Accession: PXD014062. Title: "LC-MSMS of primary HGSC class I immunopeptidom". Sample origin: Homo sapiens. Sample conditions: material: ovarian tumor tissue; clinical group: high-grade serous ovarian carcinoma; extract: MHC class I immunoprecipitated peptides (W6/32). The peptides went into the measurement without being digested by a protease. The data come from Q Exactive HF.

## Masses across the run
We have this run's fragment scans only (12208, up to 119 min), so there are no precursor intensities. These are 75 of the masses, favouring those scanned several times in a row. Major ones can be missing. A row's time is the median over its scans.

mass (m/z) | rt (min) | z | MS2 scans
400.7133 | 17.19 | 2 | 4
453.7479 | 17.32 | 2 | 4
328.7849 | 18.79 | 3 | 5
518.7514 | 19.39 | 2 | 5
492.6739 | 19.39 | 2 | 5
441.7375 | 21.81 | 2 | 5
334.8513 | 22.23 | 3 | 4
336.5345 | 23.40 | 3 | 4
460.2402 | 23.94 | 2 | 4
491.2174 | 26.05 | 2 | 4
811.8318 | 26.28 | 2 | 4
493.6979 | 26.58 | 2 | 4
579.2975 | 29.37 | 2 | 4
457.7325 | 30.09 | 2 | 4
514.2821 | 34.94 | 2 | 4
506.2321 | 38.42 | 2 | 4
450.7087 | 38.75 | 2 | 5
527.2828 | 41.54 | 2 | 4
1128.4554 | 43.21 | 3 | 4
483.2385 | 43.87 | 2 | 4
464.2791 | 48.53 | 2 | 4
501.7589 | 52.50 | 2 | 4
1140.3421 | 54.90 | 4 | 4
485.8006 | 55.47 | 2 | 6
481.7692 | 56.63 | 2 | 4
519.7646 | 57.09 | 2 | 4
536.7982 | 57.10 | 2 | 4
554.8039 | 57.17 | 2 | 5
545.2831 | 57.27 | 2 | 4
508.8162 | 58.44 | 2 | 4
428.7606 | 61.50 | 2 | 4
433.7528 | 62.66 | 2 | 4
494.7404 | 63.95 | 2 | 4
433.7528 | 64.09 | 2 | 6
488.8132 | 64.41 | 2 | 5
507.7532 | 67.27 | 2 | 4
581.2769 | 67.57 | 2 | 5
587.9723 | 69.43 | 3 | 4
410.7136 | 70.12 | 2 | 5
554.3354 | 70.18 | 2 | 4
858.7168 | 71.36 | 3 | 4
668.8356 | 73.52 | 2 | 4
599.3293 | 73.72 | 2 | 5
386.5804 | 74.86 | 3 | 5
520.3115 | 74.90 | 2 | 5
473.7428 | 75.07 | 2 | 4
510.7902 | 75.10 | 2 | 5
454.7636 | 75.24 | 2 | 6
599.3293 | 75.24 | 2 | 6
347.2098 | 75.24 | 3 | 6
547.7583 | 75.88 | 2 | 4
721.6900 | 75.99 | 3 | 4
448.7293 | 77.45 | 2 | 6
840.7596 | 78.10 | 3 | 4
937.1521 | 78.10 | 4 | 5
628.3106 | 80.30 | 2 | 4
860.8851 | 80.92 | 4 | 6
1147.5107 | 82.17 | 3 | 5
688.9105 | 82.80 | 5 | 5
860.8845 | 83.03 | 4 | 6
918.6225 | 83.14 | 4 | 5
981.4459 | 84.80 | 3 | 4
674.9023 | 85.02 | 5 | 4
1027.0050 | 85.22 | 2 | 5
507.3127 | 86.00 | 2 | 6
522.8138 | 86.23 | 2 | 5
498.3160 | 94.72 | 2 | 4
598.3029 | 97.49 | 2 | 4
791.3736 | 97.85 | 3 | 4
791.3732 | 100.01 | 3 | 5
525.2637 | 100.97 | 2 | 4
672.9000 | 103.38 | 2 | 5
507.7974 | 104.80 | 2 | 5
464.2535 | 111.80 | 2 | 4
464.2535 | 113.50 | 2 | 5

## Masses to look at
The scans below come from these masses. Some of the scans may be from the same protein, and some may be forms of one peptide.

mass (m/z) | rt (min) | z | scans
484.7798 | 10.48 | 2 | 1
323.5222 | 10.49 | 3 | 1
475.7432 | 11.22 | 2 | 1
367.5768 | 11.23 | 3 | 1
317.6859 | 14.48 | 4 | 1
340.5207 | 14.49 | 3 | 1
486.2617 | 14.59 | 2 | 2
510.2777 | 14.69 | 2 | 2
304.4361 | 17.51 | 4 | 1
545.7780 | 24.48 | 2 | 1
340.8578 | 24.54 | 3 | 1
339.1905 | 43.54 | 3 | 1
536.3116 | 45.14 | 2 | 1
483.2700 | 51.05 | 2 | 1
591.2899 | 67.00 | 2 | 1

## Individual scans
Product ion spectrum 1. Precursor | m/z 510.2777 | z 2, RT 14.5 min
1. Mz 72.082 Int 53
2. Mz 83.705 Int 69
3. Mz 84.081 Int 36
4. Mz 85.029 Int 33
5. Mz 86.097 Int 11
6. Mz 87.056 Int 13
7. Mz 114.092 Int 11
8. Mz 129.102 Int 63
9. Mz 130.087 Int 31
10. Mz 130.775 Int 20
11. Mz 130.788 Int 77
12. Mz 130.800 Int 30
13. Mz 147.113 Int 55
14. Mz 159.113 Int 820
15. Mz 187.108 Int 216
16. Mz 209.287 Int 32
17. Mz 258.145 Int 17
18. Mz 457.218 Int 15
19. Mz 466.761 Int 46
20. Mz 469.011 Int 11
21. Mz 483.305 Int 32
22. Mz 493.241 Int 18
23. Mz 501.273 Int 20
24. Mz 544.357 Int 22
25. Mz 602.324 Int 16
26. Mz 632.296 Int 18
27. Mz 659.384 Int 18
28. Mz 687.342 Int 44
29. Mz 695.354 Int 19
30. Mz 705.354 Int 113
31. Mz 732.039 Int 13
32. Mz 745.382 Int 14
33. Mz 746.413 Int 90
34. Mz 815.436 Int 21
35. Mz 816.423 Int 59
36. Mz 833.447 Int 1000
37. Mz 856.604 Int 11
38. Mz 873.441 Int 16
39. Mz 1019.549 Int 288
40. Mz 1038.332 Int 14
Leading candidate: SVSSDRIQK - very high
Peak assignments:
833.447	y7
159.113	a2
1019.549	prec
187.108	b2
746.413	y6
129.102	y1-H2O
816.423	y7-NH3
147.113	y1
72.082	V immonium
466.761	y8++
84.081	K-NH3 immonium
130.087	y1-NH3
544.357	y4
815.436	y7-H2O
501.273	prec-H2O++
632.296	b6
659.384	y5
258.145	y2-NH3
873.441	b8
745.382	b7
86.097	L/I immonium

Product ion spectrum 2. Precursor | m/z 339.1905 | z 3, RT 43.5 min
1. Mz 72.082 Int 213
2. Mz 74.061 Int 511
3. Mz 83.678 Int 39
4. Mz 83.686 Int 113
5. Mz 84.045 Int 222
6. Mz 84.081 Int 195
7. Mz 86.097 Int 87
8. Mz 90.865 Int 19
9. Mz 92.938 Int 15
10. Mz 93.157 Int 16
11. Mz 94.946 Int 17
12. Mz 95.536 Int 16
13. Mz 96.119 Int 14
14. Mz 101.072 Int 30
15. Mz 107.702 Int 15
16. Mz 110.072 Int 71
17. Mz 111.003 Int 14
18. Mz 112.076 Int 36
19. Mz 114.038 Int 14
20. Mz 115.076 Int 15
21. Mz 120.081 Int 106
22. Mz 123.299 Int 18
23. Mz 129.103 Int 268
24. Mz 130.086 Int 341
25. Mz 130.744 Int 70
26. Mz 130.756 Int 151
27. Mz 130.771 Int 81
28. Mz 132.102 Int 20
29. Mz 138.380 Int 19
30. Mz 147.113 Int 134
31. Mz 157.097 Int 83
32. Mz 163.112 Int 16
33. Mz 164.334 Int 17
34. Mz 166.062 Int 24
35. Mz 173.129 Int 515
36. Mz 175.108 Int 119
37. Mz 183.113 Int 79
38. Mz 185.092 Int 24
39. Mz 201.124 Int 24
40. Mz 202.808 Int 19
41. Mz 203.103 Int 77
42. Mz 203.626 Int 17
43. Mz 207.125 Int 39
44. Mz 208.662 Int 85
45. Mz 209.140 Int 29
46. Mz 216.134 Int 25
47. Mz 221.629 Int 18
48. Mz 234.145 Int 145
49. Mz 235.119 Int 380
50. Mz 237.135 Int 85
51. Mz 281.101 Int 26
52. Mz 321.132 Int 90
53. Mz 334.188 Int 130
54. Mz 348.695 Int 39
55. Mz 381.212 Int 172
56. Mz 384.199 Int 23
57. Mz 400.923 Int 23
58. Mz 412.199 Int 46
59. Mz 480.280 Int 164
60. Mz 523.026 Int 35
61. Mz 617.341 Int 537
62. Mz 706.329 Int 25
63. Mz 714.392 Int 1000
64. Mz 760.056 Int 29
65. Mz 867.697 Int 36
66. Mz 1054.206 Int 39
Leading candidate: TTVPHVFSK - very high
Peak assignments:
714.392	y6
617.341	y5
173.129	int. TV-CO
74.061	y1++
235.119	int. PH
130.086	y1-NH3
129.103	y1-H2O
72.082	V immonium
84.081	K-NH3 immonium
381.212	y3
480.280	y4
234.145	y2
147.113	y1
334.188	int. VPH
175.108	a2
120.081	F immonium
237.135	int. HV
183.113	int. TV-H2O
203.103	b2
110.072	H immonium
207.125	int. PH-CO
348.695	y6-H2O++
209.140	int. HV-CO
216.134	y2-H2O
201.124	int. TV
185.092	b2-H2O

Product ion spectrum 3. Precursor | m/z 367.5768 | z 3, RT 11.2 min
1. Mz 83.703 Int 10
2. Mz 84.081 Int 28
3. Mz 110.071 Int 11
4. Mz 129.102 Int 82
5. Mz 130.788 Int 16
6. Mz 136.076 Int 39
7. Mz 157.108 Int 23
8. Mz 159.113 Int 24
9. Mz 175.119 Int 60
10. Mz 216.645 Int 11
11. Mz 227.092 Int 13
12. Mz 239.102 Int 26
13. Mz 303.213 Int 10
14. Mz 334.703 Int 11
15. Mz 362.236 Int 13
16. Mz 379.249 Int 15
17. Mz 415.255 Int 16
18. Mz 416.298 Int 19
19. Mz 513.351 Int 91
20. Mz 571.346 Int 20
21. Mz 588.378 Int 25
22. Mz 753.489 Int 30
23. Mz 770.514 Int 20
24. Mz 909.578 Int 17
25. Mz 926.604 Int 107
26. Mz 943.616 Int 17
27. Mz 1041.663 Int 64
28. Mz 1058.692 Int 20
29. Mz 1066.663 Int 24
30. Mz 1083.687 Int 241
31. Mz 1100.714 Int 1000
Leading candidate: RRFKPIKR - very high
Peak assignments:
1100.714	prec
926.604	b7
513.351	y4
175.119	y1
84.081	K-NH3 immonium
588.378	b4
157.108	b2++
571.346	b4-NH3
416.298	y3
909.578	b7-NH3
334.703	b5-NH3++
303.213	y2

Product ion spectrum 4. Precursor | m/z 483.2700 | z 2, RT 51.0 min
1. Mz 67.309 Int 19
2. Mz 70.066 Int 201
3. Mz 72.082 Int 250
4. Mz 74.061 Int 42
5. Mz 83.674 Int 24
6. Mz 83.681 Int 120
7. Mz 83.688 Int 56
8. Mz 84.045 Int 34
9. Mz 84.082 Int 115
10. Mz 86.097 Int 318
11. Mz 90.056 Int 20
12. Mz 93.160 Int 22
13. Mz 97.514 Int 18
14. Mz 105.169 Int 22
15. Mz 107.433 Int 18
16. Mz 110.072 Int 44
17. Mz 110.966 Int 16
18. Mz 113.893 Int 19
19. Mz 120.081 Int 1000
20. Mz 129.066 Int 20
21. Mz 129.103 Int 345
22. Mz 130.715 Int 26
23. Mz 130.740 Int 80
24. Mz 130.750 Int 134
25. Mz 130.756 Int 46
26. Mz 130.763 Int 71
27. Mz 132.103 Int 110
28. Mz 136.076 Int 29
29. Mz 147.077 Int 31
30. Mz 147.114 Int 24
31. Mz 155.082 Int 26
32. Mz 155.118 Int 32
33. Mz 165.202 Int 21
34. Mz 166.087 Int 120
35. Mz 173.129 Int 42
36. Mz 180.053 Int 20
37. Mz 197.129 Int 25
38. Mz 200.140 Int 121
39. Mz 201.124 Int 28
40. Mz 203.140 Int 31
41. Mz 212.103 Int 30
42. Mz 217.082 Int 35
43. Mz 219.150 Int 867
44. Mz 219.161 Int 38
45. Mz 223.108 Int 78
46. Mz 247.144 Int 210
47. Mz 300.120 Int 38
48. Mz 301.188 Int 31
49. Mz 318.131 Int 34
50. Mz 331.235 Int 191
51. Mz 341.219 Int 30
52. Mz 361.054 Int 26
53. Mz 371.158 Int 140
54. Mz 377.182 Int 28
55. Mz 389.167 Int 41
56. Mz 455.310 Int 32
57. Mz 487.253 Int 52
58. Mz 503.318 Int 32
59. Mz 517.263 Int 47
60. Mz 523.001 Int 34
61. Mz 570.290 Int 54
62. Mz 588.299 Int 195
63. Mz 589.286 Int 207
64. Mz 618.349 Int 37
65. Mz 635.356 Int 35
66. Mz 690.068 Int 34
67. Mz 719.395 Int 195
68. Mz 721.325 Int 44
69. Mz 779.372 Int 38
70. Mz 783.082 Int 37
Leading candidate: FVTDTAKAL - very high
Peak assignments:
120.081	F immonium
219.150	a2
86.097	L/I immonium
72.082	V immonium
247.144	b2
719.395	y7
331.235	y3
200.140	int. AK
84.082	K-NH3 immonium
132.103	y1
173.129	int. VT-CO
74.061	T immonium
389.167	int. TDTA
300.120	int. TDT-H2O
618.349	y6
217.082	int. TD
318.131	int. TDT
503.318	y5
301.188	int. TAK
203.140	y2
201.124	int. VT

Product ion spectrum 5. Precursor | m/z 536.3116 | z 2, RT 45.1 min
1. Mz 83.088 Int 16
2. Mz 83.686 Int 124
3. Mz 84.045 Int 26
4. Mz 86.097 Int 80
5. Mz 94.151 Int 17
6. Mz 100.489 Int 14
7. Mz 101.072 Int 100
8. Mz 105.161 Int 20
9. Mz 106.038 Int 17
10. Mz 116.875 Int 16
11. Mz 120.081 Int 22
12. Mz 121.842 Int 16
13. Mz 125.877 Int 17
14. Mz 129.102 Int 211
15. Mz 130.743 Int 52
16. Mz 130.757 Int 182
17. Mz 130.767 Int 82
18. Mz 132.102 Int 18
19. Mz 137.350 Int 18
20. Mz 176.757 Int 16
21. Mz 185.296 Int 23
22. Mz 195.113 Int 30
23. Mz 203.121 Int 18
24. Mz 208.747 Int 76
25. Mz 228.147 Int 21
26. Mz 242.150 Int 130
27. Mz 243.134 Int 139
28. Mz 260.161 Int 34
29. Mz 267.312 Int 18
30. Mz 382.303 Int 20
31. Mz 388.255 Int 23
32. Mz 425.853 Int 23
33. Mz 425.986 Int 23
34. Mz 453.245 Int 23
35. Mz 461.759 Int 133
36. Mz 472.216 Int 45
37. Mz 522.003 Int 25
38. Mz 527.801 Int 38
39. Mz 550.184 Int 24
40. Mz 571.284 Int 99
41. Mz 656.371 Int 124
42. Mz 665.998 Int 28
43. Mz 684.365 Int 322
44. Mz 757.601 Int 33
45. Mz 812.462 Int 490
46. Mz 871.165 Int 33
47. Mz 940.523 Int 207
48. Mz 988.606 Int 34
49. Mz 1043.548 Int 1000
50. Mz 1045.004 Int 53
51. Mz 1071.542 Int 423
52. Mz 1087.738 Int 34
Leading candidate: ARDEVIKQL - very high
Peak assignments:
812.462	b7
684.365	b6
940.523	b8
243.134	y2-NH3
461.759	b8-H2O++
242.150	y2-H2O
656.371	a6
101.072	Q immonium
571.284	b5
86.097	L/I immonium
472.216	b4
527.801	prec-NH3++
260.161	y2
84.045	E-H2O immonium
388.255	y3
228.147	b2
132.102	y1

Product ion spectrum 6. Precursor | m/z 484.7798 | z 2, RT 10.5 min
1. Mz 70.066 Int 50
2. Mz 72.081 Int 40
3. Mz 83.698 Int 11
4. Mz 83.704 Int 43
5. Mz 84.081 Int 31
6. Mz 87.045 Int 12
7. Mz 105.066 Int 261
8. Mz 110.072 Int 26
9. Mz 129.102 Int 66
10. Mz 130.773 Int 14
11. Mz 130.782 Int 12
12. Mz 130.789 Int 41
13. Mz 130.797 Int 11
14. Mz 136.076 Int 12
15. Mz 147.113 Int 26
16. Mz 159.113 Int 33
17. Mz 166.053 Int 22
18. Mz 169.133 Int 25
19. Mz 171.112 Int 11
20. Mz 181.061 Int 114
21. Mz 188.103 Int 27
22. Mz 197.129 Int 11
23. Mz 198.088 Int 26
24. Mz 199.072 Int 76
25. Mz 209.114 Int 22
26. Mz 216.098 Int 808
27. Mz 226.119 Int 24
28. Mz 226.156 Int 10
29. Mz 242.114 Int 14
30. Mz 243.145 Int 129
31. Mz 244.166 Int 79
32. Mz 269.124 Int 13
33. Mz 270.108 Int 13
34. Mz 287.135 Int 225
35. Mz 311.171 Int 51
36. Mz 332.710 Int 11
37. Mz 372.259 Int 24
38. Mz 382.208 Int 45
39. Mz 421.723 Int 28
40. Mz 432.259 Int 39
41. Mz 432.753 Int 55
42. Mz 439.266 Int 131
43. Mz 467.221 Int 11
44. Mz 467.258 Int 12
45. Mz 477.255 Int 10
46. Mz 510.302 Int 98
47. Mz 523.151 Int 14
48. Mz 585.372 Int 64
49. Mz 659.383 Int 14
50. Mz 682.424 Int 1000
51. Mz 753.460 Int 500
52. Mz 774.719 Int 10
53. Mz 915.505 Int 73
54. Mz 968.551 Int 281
Leading candidate: SQAPVNKPK - very high
Peak assignments:
682.424	y6
216.098	b2
753.460	y7
968.551	prec
287.135	b3
439.266	int. PVNK
243.145	int. NK
244.166	y2
199.072	b2-NH3
129.102	y1-H2O
585.372	y5
432.753	y8-NH3++
311.171	int. PVN
70.066	P immonium
382.208	int. APVN
72.081	V immonium
84.081	K-NH3 immonium
188.103	a2
198.088	b2-H2O
147.113	y1
169.133	int. PV-CO
372.259	y3
269.124	b3-H2O
270.108	b3-NH3
197.129	int. PV
226.156	y2-H2O

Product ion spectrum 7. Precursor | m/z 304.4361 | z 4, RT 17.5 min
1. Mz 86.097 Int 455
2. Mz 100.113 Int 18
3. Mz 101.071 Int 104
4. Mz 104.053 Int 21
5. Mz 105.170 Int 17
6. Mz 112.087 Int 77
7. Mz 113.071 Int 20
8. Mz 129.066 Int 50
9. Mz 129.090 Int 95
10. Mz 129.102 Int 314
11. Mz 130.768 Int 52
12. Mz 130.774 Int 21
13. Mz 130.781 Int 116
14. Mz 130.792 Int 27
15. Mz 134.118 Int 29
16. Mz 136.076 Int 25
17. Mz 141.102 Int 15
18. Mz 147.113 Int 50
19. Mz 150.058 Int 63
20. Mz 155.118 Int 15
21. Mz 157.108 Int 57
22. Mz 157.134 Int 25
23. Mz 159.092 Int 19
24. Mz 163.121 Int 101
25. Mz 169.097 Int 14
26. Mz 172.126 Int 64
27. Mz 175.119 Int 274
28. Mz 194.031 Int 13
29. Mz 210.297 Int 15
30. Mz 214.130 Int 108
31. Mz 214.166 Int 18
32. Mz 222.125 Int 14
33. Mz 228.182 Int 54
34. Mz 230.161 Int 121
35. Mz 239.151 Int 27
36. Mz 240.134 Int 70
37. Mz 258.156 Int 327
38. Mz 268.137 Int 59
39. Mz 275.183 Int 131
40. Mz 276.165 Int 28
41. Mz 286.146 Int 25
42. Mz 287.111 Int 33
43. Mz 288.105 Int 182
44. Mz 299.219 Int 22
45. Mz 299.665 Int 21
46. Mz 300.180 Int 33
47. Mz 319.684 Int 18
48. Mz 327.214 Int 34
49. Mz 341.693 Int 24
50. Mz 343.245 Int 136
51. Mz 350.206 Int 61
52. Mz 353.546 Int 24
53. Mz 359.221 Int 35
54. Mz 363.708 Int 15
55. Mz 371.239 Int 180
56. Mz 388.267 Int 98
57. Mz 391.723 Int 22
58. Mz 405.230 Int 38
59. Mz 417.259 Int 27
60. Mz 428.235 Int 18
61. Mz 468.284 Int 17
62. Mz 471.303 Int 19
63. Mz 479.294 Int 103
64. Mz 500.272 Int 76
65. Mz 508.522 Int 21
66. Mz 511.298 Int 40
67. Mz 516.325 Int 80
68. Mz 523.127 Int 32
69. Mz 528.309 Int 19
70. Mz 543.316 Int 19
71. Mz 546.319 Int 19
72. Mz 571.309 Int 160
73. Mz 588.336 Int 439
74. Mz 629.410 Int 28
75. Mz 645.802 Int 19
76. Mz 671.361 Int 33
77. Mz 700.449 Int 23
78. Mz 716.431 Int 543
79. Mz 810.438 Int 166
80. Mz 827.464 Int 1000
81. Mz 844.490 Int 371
Leading candidate: RTIQKAWRR - very high
Peak assignments:
827.464	y6-NH3
716.431	y5
86.097	L/I immonium
588.336	y4
844.490	y6
258.156	b2
175.119	y1
371.239	b3
571.309	y4-NH3
343.245	a3
230.161	a2
101.071	Q immonium
479.294	y7++
112.087	R-NH3 immonium
500.272	y3-NH3
350.206	y5-NH3++
157.108	y1-H2O
300.180	prec-NH3++++
353.546	y8+++
159.092	W immonium

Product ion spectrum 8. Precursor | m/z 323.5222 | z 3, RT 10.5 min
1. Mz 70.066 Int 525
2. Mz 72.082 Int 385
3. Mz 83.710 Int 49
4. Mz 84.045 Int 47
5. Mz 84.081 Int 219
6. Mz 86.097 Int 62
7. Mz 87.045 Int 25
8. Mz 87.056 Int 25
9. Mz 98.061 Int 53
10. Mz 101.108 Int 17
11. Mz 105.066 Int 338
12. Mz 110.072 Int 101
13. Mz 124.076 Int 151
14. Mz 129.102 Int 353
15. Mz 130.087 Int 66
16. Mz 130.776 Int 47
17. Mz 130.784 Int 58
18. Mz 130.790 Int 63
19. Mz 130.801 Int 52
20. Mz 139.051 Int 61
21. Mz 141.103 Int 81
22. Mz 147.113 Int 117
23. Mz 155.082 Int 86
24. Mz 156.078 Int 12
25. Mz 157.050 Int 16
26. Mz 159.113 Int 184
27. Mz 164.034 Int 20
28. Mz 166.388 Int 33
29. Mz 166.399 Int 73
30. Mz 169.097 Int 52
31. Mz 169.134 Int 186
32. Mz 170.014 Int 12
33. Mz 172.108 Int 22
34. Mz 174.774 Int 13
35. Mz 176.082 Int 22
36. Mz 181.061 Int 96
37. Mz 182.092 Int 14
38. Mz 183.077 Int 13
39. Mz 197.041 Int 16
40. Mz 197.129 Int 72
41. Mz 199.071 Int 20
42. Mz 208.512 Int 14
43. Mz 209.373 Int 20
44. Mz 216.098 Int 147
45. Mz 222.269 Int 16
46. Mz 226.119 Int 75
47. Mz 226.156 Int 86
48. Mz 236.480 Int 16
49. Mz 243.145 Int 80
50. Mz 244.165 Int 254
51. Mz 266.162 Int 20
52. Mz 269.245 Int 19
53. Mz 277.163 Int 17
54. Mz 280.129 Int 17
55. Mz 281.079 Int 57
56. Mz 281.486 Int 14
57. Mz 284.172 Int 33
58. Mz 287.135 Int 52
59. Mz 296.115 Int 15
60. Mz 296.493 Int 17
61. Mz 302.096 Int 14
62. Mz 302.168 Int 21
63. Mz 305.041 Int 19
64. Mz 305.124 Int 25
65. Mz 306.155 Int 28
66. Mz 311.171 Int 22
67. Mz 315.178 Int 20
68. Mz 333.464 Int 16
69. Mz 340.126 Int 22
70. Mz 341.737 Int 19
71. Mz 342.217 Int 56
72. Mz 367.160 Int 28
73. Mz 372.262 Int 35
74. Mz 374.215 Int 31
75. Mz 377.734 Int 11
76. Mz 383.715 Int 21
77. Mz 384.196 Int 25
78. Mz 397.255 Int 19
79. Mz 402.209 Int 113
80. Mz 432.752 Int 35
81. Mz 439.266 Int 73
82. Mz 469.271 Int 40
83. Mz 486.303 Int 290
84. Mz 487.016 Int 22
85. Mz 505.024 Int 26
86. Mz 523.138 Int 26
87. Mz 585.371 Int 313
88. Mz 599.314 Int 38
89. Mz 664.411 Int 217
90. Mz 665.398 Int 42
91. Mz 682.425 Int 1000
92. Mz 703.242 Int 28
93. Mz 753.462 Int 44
The same neutral mass as scan 6, at another charge and at about the same time. The peaks in common include that scan's b2, b3, y1, y2, y3, y5, y6 and y7.
Leading candidate: SQAPVNKPK - very high
Peak assignments:
682.425	y6
70.066	P immonium
72.082	V immonium
129.102	y1-H2O
585.371	y5
486.303	y4
244.165	y2
84.081	K-NH3 immonium
169.134	int. PV-CO
216.098	b2
147.113	y1
226.156	y2-H2O
141.103	int. AP-CO
243.145	int. NK
439.266	int. PVNK
197.129	int. PV
130.087	y1-NH3
287.135	b3
169.097	int. AP
84.045	Q-NH3 immonium
753.462	y7
665.398	y6-NH3
372.262	y3
432.752	y8-NH3++
367.160	b4-NH3
87.056	N immonium
311.171	int. PVN
199.071	b2-NH3
101.108	K immonium

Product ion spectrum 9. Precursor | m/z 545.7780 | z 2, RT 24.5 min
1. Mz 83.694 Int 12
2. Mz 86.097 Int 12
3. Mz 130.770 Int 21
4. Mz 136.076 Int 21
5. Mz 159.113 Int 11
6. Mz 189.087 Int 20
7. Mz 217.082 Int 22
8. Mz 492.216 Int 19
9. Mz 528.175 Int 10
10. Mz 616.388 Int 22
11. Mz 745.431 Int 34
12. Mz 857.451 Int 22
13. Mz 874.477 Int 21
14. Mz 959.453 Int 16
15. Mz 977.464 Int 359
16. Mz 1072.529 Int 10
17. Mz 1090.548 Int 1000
Leading candidate: SEEERATRL - high
Peak assignments:
1090.548	prec
745.431	y6
217.082	b2
857.451	y7-NH3
616.388	y5
874.477	y7
189.087	a2
959.453	b8
86.097	L/I immonium

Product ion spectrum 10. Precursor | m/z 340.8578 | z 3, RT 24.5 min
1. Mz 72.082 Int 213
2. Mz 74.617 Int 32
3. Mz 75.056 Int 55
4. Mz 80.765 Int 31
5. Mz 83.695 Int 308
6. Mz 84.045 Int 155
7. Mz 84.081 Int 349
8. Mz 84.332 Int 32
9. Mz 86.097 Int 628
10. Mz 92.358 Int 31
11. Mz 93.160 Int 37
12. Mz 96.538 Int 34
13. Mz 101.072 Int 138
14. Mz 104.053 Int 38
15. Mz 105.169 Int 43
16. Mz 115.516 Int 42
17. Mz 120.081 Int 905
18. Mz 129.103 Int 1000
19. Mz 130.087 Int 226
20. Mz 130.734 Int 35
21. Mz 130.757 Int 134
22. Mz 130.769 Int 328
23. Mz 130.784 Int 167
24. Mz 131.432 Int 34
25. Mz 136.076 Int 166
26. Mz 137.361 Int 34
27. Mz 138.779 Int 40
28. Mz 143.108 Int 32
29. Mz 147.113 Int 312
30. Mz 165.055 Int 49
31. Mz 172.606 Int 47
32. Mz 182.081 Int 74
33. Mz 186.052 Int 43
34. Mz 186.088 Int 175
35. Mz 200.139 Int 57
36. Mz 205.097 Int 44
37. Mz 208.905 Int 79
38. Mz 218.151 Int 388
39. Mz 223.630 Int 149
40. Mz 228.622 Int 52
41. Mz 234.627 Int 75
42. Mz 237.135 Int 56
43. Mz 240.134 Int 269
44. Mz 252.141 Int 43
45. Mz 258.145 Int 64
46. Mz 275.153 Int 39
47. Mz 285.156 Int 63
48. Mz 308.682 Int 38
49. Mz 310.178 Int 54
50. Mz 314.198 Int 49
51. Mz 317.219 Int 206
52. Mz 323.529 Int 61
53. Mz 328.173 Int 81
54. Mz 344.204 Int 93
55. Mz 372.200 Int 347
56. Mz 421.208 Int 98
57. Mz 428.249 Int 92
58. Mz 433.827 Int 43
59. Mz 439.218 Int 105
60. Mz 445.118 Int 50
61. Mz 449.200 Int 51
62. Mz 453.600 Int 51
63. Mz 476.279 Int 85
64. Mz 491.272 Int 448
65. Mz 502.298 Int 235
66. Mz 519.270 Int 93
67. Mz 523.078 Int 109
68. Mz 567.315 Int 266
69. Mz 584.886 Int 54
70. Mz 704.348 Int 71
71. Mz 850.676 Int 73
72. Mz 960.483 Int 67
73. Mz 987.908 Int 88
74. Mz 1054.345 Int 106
Leading candidate: GRGTFGQVAK - very high
Peak assignments:
129.103	y1-H2O
120.081	F immonium
491.272	a5
218.151	y2
84.081	K-NH3 immonium
372.200	b4
147.113	y1
502.298	y5
130.087	y1-NH3
72.082	V immonium
317.219	y3
84.045	Q-NH3 immonium
101.072	Q immonium
344.204	a4
519.270	b5
428.249	y4-NH3
704.348	b7
285.156	int. GQV
200.139	y2-H2O

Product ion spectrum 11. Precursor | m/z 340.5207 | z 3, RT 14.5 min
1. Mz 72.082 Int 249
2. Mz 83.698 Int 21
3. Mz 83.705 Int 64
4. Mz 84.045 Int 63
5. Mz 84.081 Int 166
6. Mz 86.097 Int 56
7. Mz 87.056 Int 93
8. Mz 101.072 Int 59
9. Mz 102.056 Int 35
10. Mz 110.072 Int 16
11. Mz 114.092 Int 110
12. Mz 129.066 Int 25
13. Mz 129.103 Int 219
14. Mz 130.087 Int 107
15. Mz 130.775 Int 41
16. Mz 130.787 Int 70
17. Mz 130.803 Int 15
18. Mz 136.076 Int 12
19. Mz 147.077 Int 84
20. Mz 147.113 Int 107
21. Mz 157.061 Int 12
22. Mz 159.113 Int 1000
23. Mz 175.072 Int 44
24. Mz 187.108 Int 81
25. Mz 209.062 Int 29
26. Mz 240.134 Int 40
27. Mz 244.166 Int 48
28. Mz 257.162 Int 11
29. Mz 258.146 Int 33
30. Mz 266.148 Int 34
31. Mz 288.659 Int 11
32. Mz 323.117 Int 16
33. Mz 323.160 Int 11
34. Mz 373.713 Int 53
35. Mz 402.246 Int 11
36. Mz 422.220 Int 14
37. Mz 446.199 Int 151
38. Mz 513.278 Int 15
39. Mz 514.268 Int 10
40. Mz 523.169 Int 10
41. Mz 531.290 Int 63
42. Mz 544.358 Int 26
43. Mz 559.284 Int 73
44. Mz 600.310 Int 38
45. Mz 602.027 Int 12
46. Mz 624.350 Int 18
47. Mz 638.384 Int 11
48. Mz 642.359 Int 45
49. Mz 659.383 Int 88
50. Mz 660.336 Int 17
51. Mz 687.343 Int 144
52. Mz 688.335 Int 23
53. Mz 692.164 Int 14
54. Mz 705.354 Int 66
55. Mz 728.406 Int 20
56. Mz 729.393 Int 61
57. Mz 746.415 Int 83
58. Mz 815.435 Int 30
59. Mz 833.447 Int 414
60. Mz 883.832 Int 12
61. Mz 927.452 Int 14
Same neutral mass as scan 1, in a different charge state and at about the same time. The peaks in common include that scan's b2, y1, y4, y5, y6 and y7.
Leading candidate: SVSSDRIQK - very high
Peak assignments:
159.113	a2
833.447	y7
72.082	V immonium
129.103	y1-H2O
84.081	K-NH3 immonium
446.199	int. SSDR
130.087	y1-NH3
147.113	y1
659.383	y5
147.077	int. SS-CO
746.415	y6
187.108	b2
84.045	Q-NH3 immonium
729.393	y6-NH3
101.072	Q immonium
86.097	L/I immonium
373.713	y6++
642.359	y5-NH3
175.072	int. SS
258.146	y2-NH3
815.435	y7-H2O
544.358	y4
728.406	y6-H2O
513.278	int. DRIQ
157.061	int. SS-H2O
257.162	y2-H2O

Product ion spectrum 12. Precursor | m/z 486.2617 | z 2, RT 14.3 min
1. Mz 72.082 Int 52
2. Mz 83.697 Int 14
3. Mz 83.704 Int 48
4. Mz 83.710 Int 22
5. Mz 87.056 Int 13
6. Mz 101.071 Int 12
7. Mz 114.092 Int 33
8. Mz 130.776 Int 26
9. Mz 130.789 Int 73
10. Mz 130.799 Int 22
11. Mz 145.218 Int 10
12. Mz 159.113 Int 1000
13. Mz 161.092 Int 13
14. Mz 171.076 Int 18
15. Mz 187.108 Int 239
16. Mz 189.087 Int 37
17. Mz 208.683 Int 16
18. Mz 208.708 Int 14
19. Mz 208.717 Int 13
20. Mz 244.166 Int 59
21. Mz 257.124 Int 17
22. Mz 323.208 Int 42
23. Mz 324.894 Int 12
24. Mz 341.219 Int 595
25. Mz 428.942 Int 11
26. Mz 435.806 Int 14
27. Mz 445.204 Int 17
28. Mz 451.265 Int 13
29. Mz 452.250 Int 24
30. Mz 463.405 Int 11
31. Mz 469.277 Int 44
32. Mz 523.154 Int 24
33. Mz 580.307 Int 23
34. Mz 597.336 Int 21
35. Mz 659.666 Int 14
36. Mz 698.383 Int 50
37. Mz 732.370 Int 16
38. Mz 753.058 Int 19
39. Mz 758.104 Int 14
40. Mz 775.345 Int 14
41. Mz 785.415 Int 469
Leading candidate: SVSTQQPPK - very high
Peak assignments:
159.113	a2
341.219	y3
785.415	y7
187.108	b2
244.166	y2
72.082	V immonium
698.383	y6
469.277	y4
323.208	y3-H2O
189.087	int. ST
452.250	y4-NH3
580.307	y5-NH3
597.336	y5
171.076	int. ST-H2O
445.204	int. STQQ
257.124	int. QQ
161.092	int. ST-CO
451.265	y4-H2O
101.071	Q immonium

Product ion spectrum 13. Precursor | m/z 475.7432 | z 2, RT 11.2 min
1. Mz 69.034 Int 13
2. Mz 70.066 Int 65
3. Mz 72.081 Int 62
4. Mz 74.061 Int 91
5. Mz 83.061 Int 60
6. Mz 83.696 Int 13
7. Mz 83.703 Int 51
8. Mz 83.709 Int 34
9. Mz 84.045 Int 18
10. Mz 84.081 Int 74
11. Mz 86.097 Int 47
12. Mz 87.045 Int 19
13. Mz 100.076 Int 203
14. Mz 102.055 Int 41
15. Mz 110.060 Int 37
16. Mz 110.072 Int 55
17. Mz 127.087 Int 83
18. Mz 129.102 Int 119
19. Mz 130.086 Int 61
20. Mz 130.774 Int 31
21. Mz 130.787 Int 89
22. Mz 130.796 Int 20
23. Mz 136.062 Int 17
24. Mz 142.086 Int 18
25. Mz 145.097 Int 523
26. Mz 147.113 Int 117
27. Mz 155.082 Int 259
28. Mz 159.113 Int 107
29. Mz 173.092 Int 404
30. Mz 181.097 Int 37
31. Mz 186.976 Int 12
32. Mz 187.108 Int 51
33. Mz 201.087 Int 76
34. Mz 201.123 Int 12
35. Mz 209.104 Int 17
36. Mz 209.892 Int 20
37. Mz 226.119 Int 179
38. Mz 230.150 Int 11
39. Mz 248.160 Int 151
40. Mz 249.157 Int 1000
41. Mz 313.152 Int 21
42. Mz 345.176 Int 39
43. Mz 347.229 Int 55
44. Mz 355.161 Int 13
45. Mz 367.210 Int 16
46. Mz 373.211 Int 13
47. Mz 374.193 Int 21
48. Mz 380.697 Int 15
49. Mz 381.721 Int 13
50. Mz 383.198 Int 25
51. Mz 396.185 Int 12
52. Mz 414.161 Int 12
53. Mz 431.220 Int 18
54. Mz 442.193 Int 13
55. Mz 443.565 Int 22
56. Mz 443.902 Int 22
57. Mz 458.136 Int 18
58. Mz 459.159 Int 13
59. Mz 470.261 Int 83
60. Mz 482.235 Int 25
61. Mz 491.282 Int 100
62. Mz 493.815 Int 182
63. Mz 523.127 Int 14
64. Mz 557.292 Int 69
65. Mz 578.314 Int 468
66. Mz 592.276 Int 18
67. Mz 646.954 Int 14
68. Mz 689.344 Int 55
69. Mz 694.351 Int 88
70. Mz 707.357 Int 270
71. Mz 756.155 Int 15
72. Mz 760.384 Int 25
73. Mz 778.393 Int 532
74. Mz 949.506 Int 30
Leading candidate: ATAESGSVTK - very high
Peak assignments:
778.393	y8
145.097	a2
578.314	y6
173.092	b2
707.357	y7
155.082	b2-H2O
226.119	b3-H2O
248.160	y2
129.102	y1-H2O
147.113	y1
491.282	y5
74.061	T immonium
201.087	int. AE
84.081	K-NH3 immonium
72.081	V immonium
130.086	y1-NH3
689.344	y7-H2O
347.229	y3
102.055	E immonium
345.176	y7-H2O++
760.384	y8-H2O
431.220	y9-H2O++
84.045	E-H2O immonium
380.697	y8-H2O++
442.193	b5-H2O
355.161	b4-H2O
201.123	int. VT
230.150	y2-H2O
Further peaks fit a co-eluting peptide: SVAHSPPEK [z=2] - b2 187.108, y3 373.211, y4 470.261, b5 482.235, y5 557.292, y6 694.351

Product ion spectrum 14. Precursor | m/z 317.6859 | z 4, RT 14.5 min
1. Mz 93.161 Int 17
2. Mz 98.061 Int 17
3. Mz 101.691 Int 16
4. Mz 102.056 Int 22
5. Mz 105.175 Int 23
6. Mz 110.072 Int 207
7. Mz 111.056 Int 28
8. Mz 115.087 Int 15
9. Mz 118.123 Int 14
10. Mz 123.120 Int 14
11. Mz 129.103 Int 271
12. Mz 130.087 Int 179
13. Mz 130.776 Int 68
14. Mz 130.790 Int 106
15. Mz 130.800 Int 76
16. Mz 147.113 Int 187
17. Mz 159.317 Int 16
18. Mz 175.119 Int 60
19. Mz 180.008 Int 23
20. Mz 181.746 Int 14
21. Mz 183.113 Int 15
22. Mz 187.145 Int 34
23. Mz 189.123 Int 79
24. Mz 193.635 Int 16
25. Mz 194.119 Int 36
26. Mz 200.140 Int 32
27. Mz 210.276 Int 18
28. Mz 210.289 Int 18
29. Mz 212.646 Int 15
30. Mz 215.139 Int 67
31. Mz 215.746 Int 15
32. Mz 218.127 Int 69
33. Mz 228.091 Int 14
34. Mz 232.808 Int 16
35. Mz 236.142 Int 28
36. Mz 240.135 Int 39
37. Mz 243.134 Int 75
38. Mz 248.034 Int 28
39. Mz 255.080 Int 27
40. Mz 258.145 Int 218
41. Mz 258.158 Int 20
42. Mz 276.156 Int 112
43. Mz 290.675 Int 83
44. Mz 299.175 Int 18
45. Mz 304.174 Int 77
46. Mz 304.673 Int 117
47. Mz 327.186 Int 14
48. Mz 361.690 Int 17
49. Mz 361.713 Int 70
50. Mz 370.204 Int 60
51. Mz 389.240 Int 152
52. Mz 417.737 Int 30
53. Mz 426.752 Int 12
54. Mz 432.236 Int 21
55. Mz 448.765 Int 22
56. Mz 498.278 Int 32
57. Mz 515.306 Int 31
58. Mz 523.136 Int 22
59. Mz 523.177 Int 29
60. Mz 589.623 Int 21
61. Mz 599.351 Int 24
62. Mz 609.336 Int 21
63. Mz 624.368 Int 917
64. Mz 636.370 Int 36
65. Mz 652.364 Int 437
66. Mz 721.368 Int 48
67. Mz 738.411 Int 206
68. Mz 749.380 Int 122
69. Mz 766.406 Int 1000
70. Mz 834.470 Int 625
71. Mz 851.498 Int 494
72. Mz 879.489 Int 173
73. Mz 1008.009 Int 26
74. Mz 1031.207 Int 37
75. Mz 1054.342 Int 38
Leading candidate: RRTTHNIIEK - very high
Peak assignments:
766.406	b6
624.368	a5
851.498	a7
652.364	b5
129.103	y1-H2O
258.145	y2-H2O
110.072	H immonium
738.411	a6
147.113	y1
130.087	y1-NH3
879.489	b7
389.240	y3
749.380	b6-NH3
276.156	y2
243.134	int. IE
218.127	b5+++
215.139	int. IE-CO
498.278	b4-NH3
515.306	b4
102.056	E immonium
258.158	b4++

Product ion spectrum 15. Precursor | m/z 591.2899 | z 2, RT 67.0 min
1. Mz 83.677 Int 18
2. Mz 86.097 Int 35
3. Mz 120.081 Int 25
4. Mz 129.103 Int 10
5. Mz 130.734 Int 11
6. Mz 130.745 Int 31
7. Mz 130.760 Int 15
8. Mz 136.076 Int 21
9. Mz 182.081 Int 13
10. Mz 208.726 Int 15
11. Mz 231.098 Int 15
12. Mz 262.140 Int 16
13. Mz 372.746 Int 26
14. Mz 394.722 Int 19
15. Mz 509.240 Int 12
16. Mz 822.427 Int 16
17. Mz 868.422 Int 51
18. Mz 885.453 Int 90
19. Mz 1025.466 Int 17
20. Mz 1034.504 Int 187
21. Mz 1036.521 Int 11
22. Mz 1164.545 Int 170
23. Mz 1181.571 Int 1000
Leading candidate: RETNIRDMF - high
Peak assignments:
1181.571	prec
885.453	b7
868.422	b7-NH3
86.097	L/I immonium
120.081	F immonium
1025.466	y8

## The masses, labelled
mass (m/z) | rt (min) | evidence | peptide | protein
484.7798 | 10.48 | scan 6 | SQAPVNKPK | BRD3
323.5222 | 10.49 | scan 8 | SQAPVNKPK | BRD3
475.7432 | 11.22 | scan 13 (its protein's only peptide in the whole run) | ATAESGSVTK | GPRASP2 (rests on one peptide)
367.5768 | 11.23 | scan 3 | RRFKPIKR | MYO1F
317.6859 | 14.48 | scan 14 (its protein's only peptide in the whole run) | RRTTHNIIEK | SREBF2 (rests on one peptide)
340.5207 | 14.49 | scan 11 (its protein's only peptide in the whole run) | SVSSDRIQK | PNRC1 (rests on one peptide)
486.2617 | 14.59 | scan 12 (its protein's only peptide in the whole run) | SVSTQQPPK | LPP (rests on one peptide)
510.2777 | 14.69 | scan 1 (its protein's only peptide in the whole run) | SVSSDRIQK | PNRC1 (rests on one peptide)
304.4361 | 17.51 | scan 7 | RTIQKAWRR | MYO1F
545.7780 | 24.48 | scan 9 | SEEERATRL | BRD3
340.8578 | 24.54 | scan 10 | GRGTFGQVAK | HIPK1
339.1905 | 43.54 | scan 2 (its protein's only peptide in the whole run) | TTVPHVFSK | MAP3K1 (rests on one peptide)
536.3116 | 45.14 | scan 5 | ARDEVIKQL | MYH10
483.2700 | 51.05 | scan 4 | FVTDTAKAL | NCSTN
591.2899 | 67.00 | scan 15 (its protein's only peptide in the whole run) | RETNIRDMF | SEL1L (rests on one peptide)

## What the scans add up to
- Scans 3 and 7: 2 peptides of Unconventional myosin-If (MYO1F, O00160). These scans cover residues 698-706 and 773-780 of its 1098 residues.
- Scans 6, 8 and 9: 2 peptides of Bromodomain-containing protein 3 (BRD3, Q15059). These scans cover residues 455-463 and 481-489 of its 726 residues.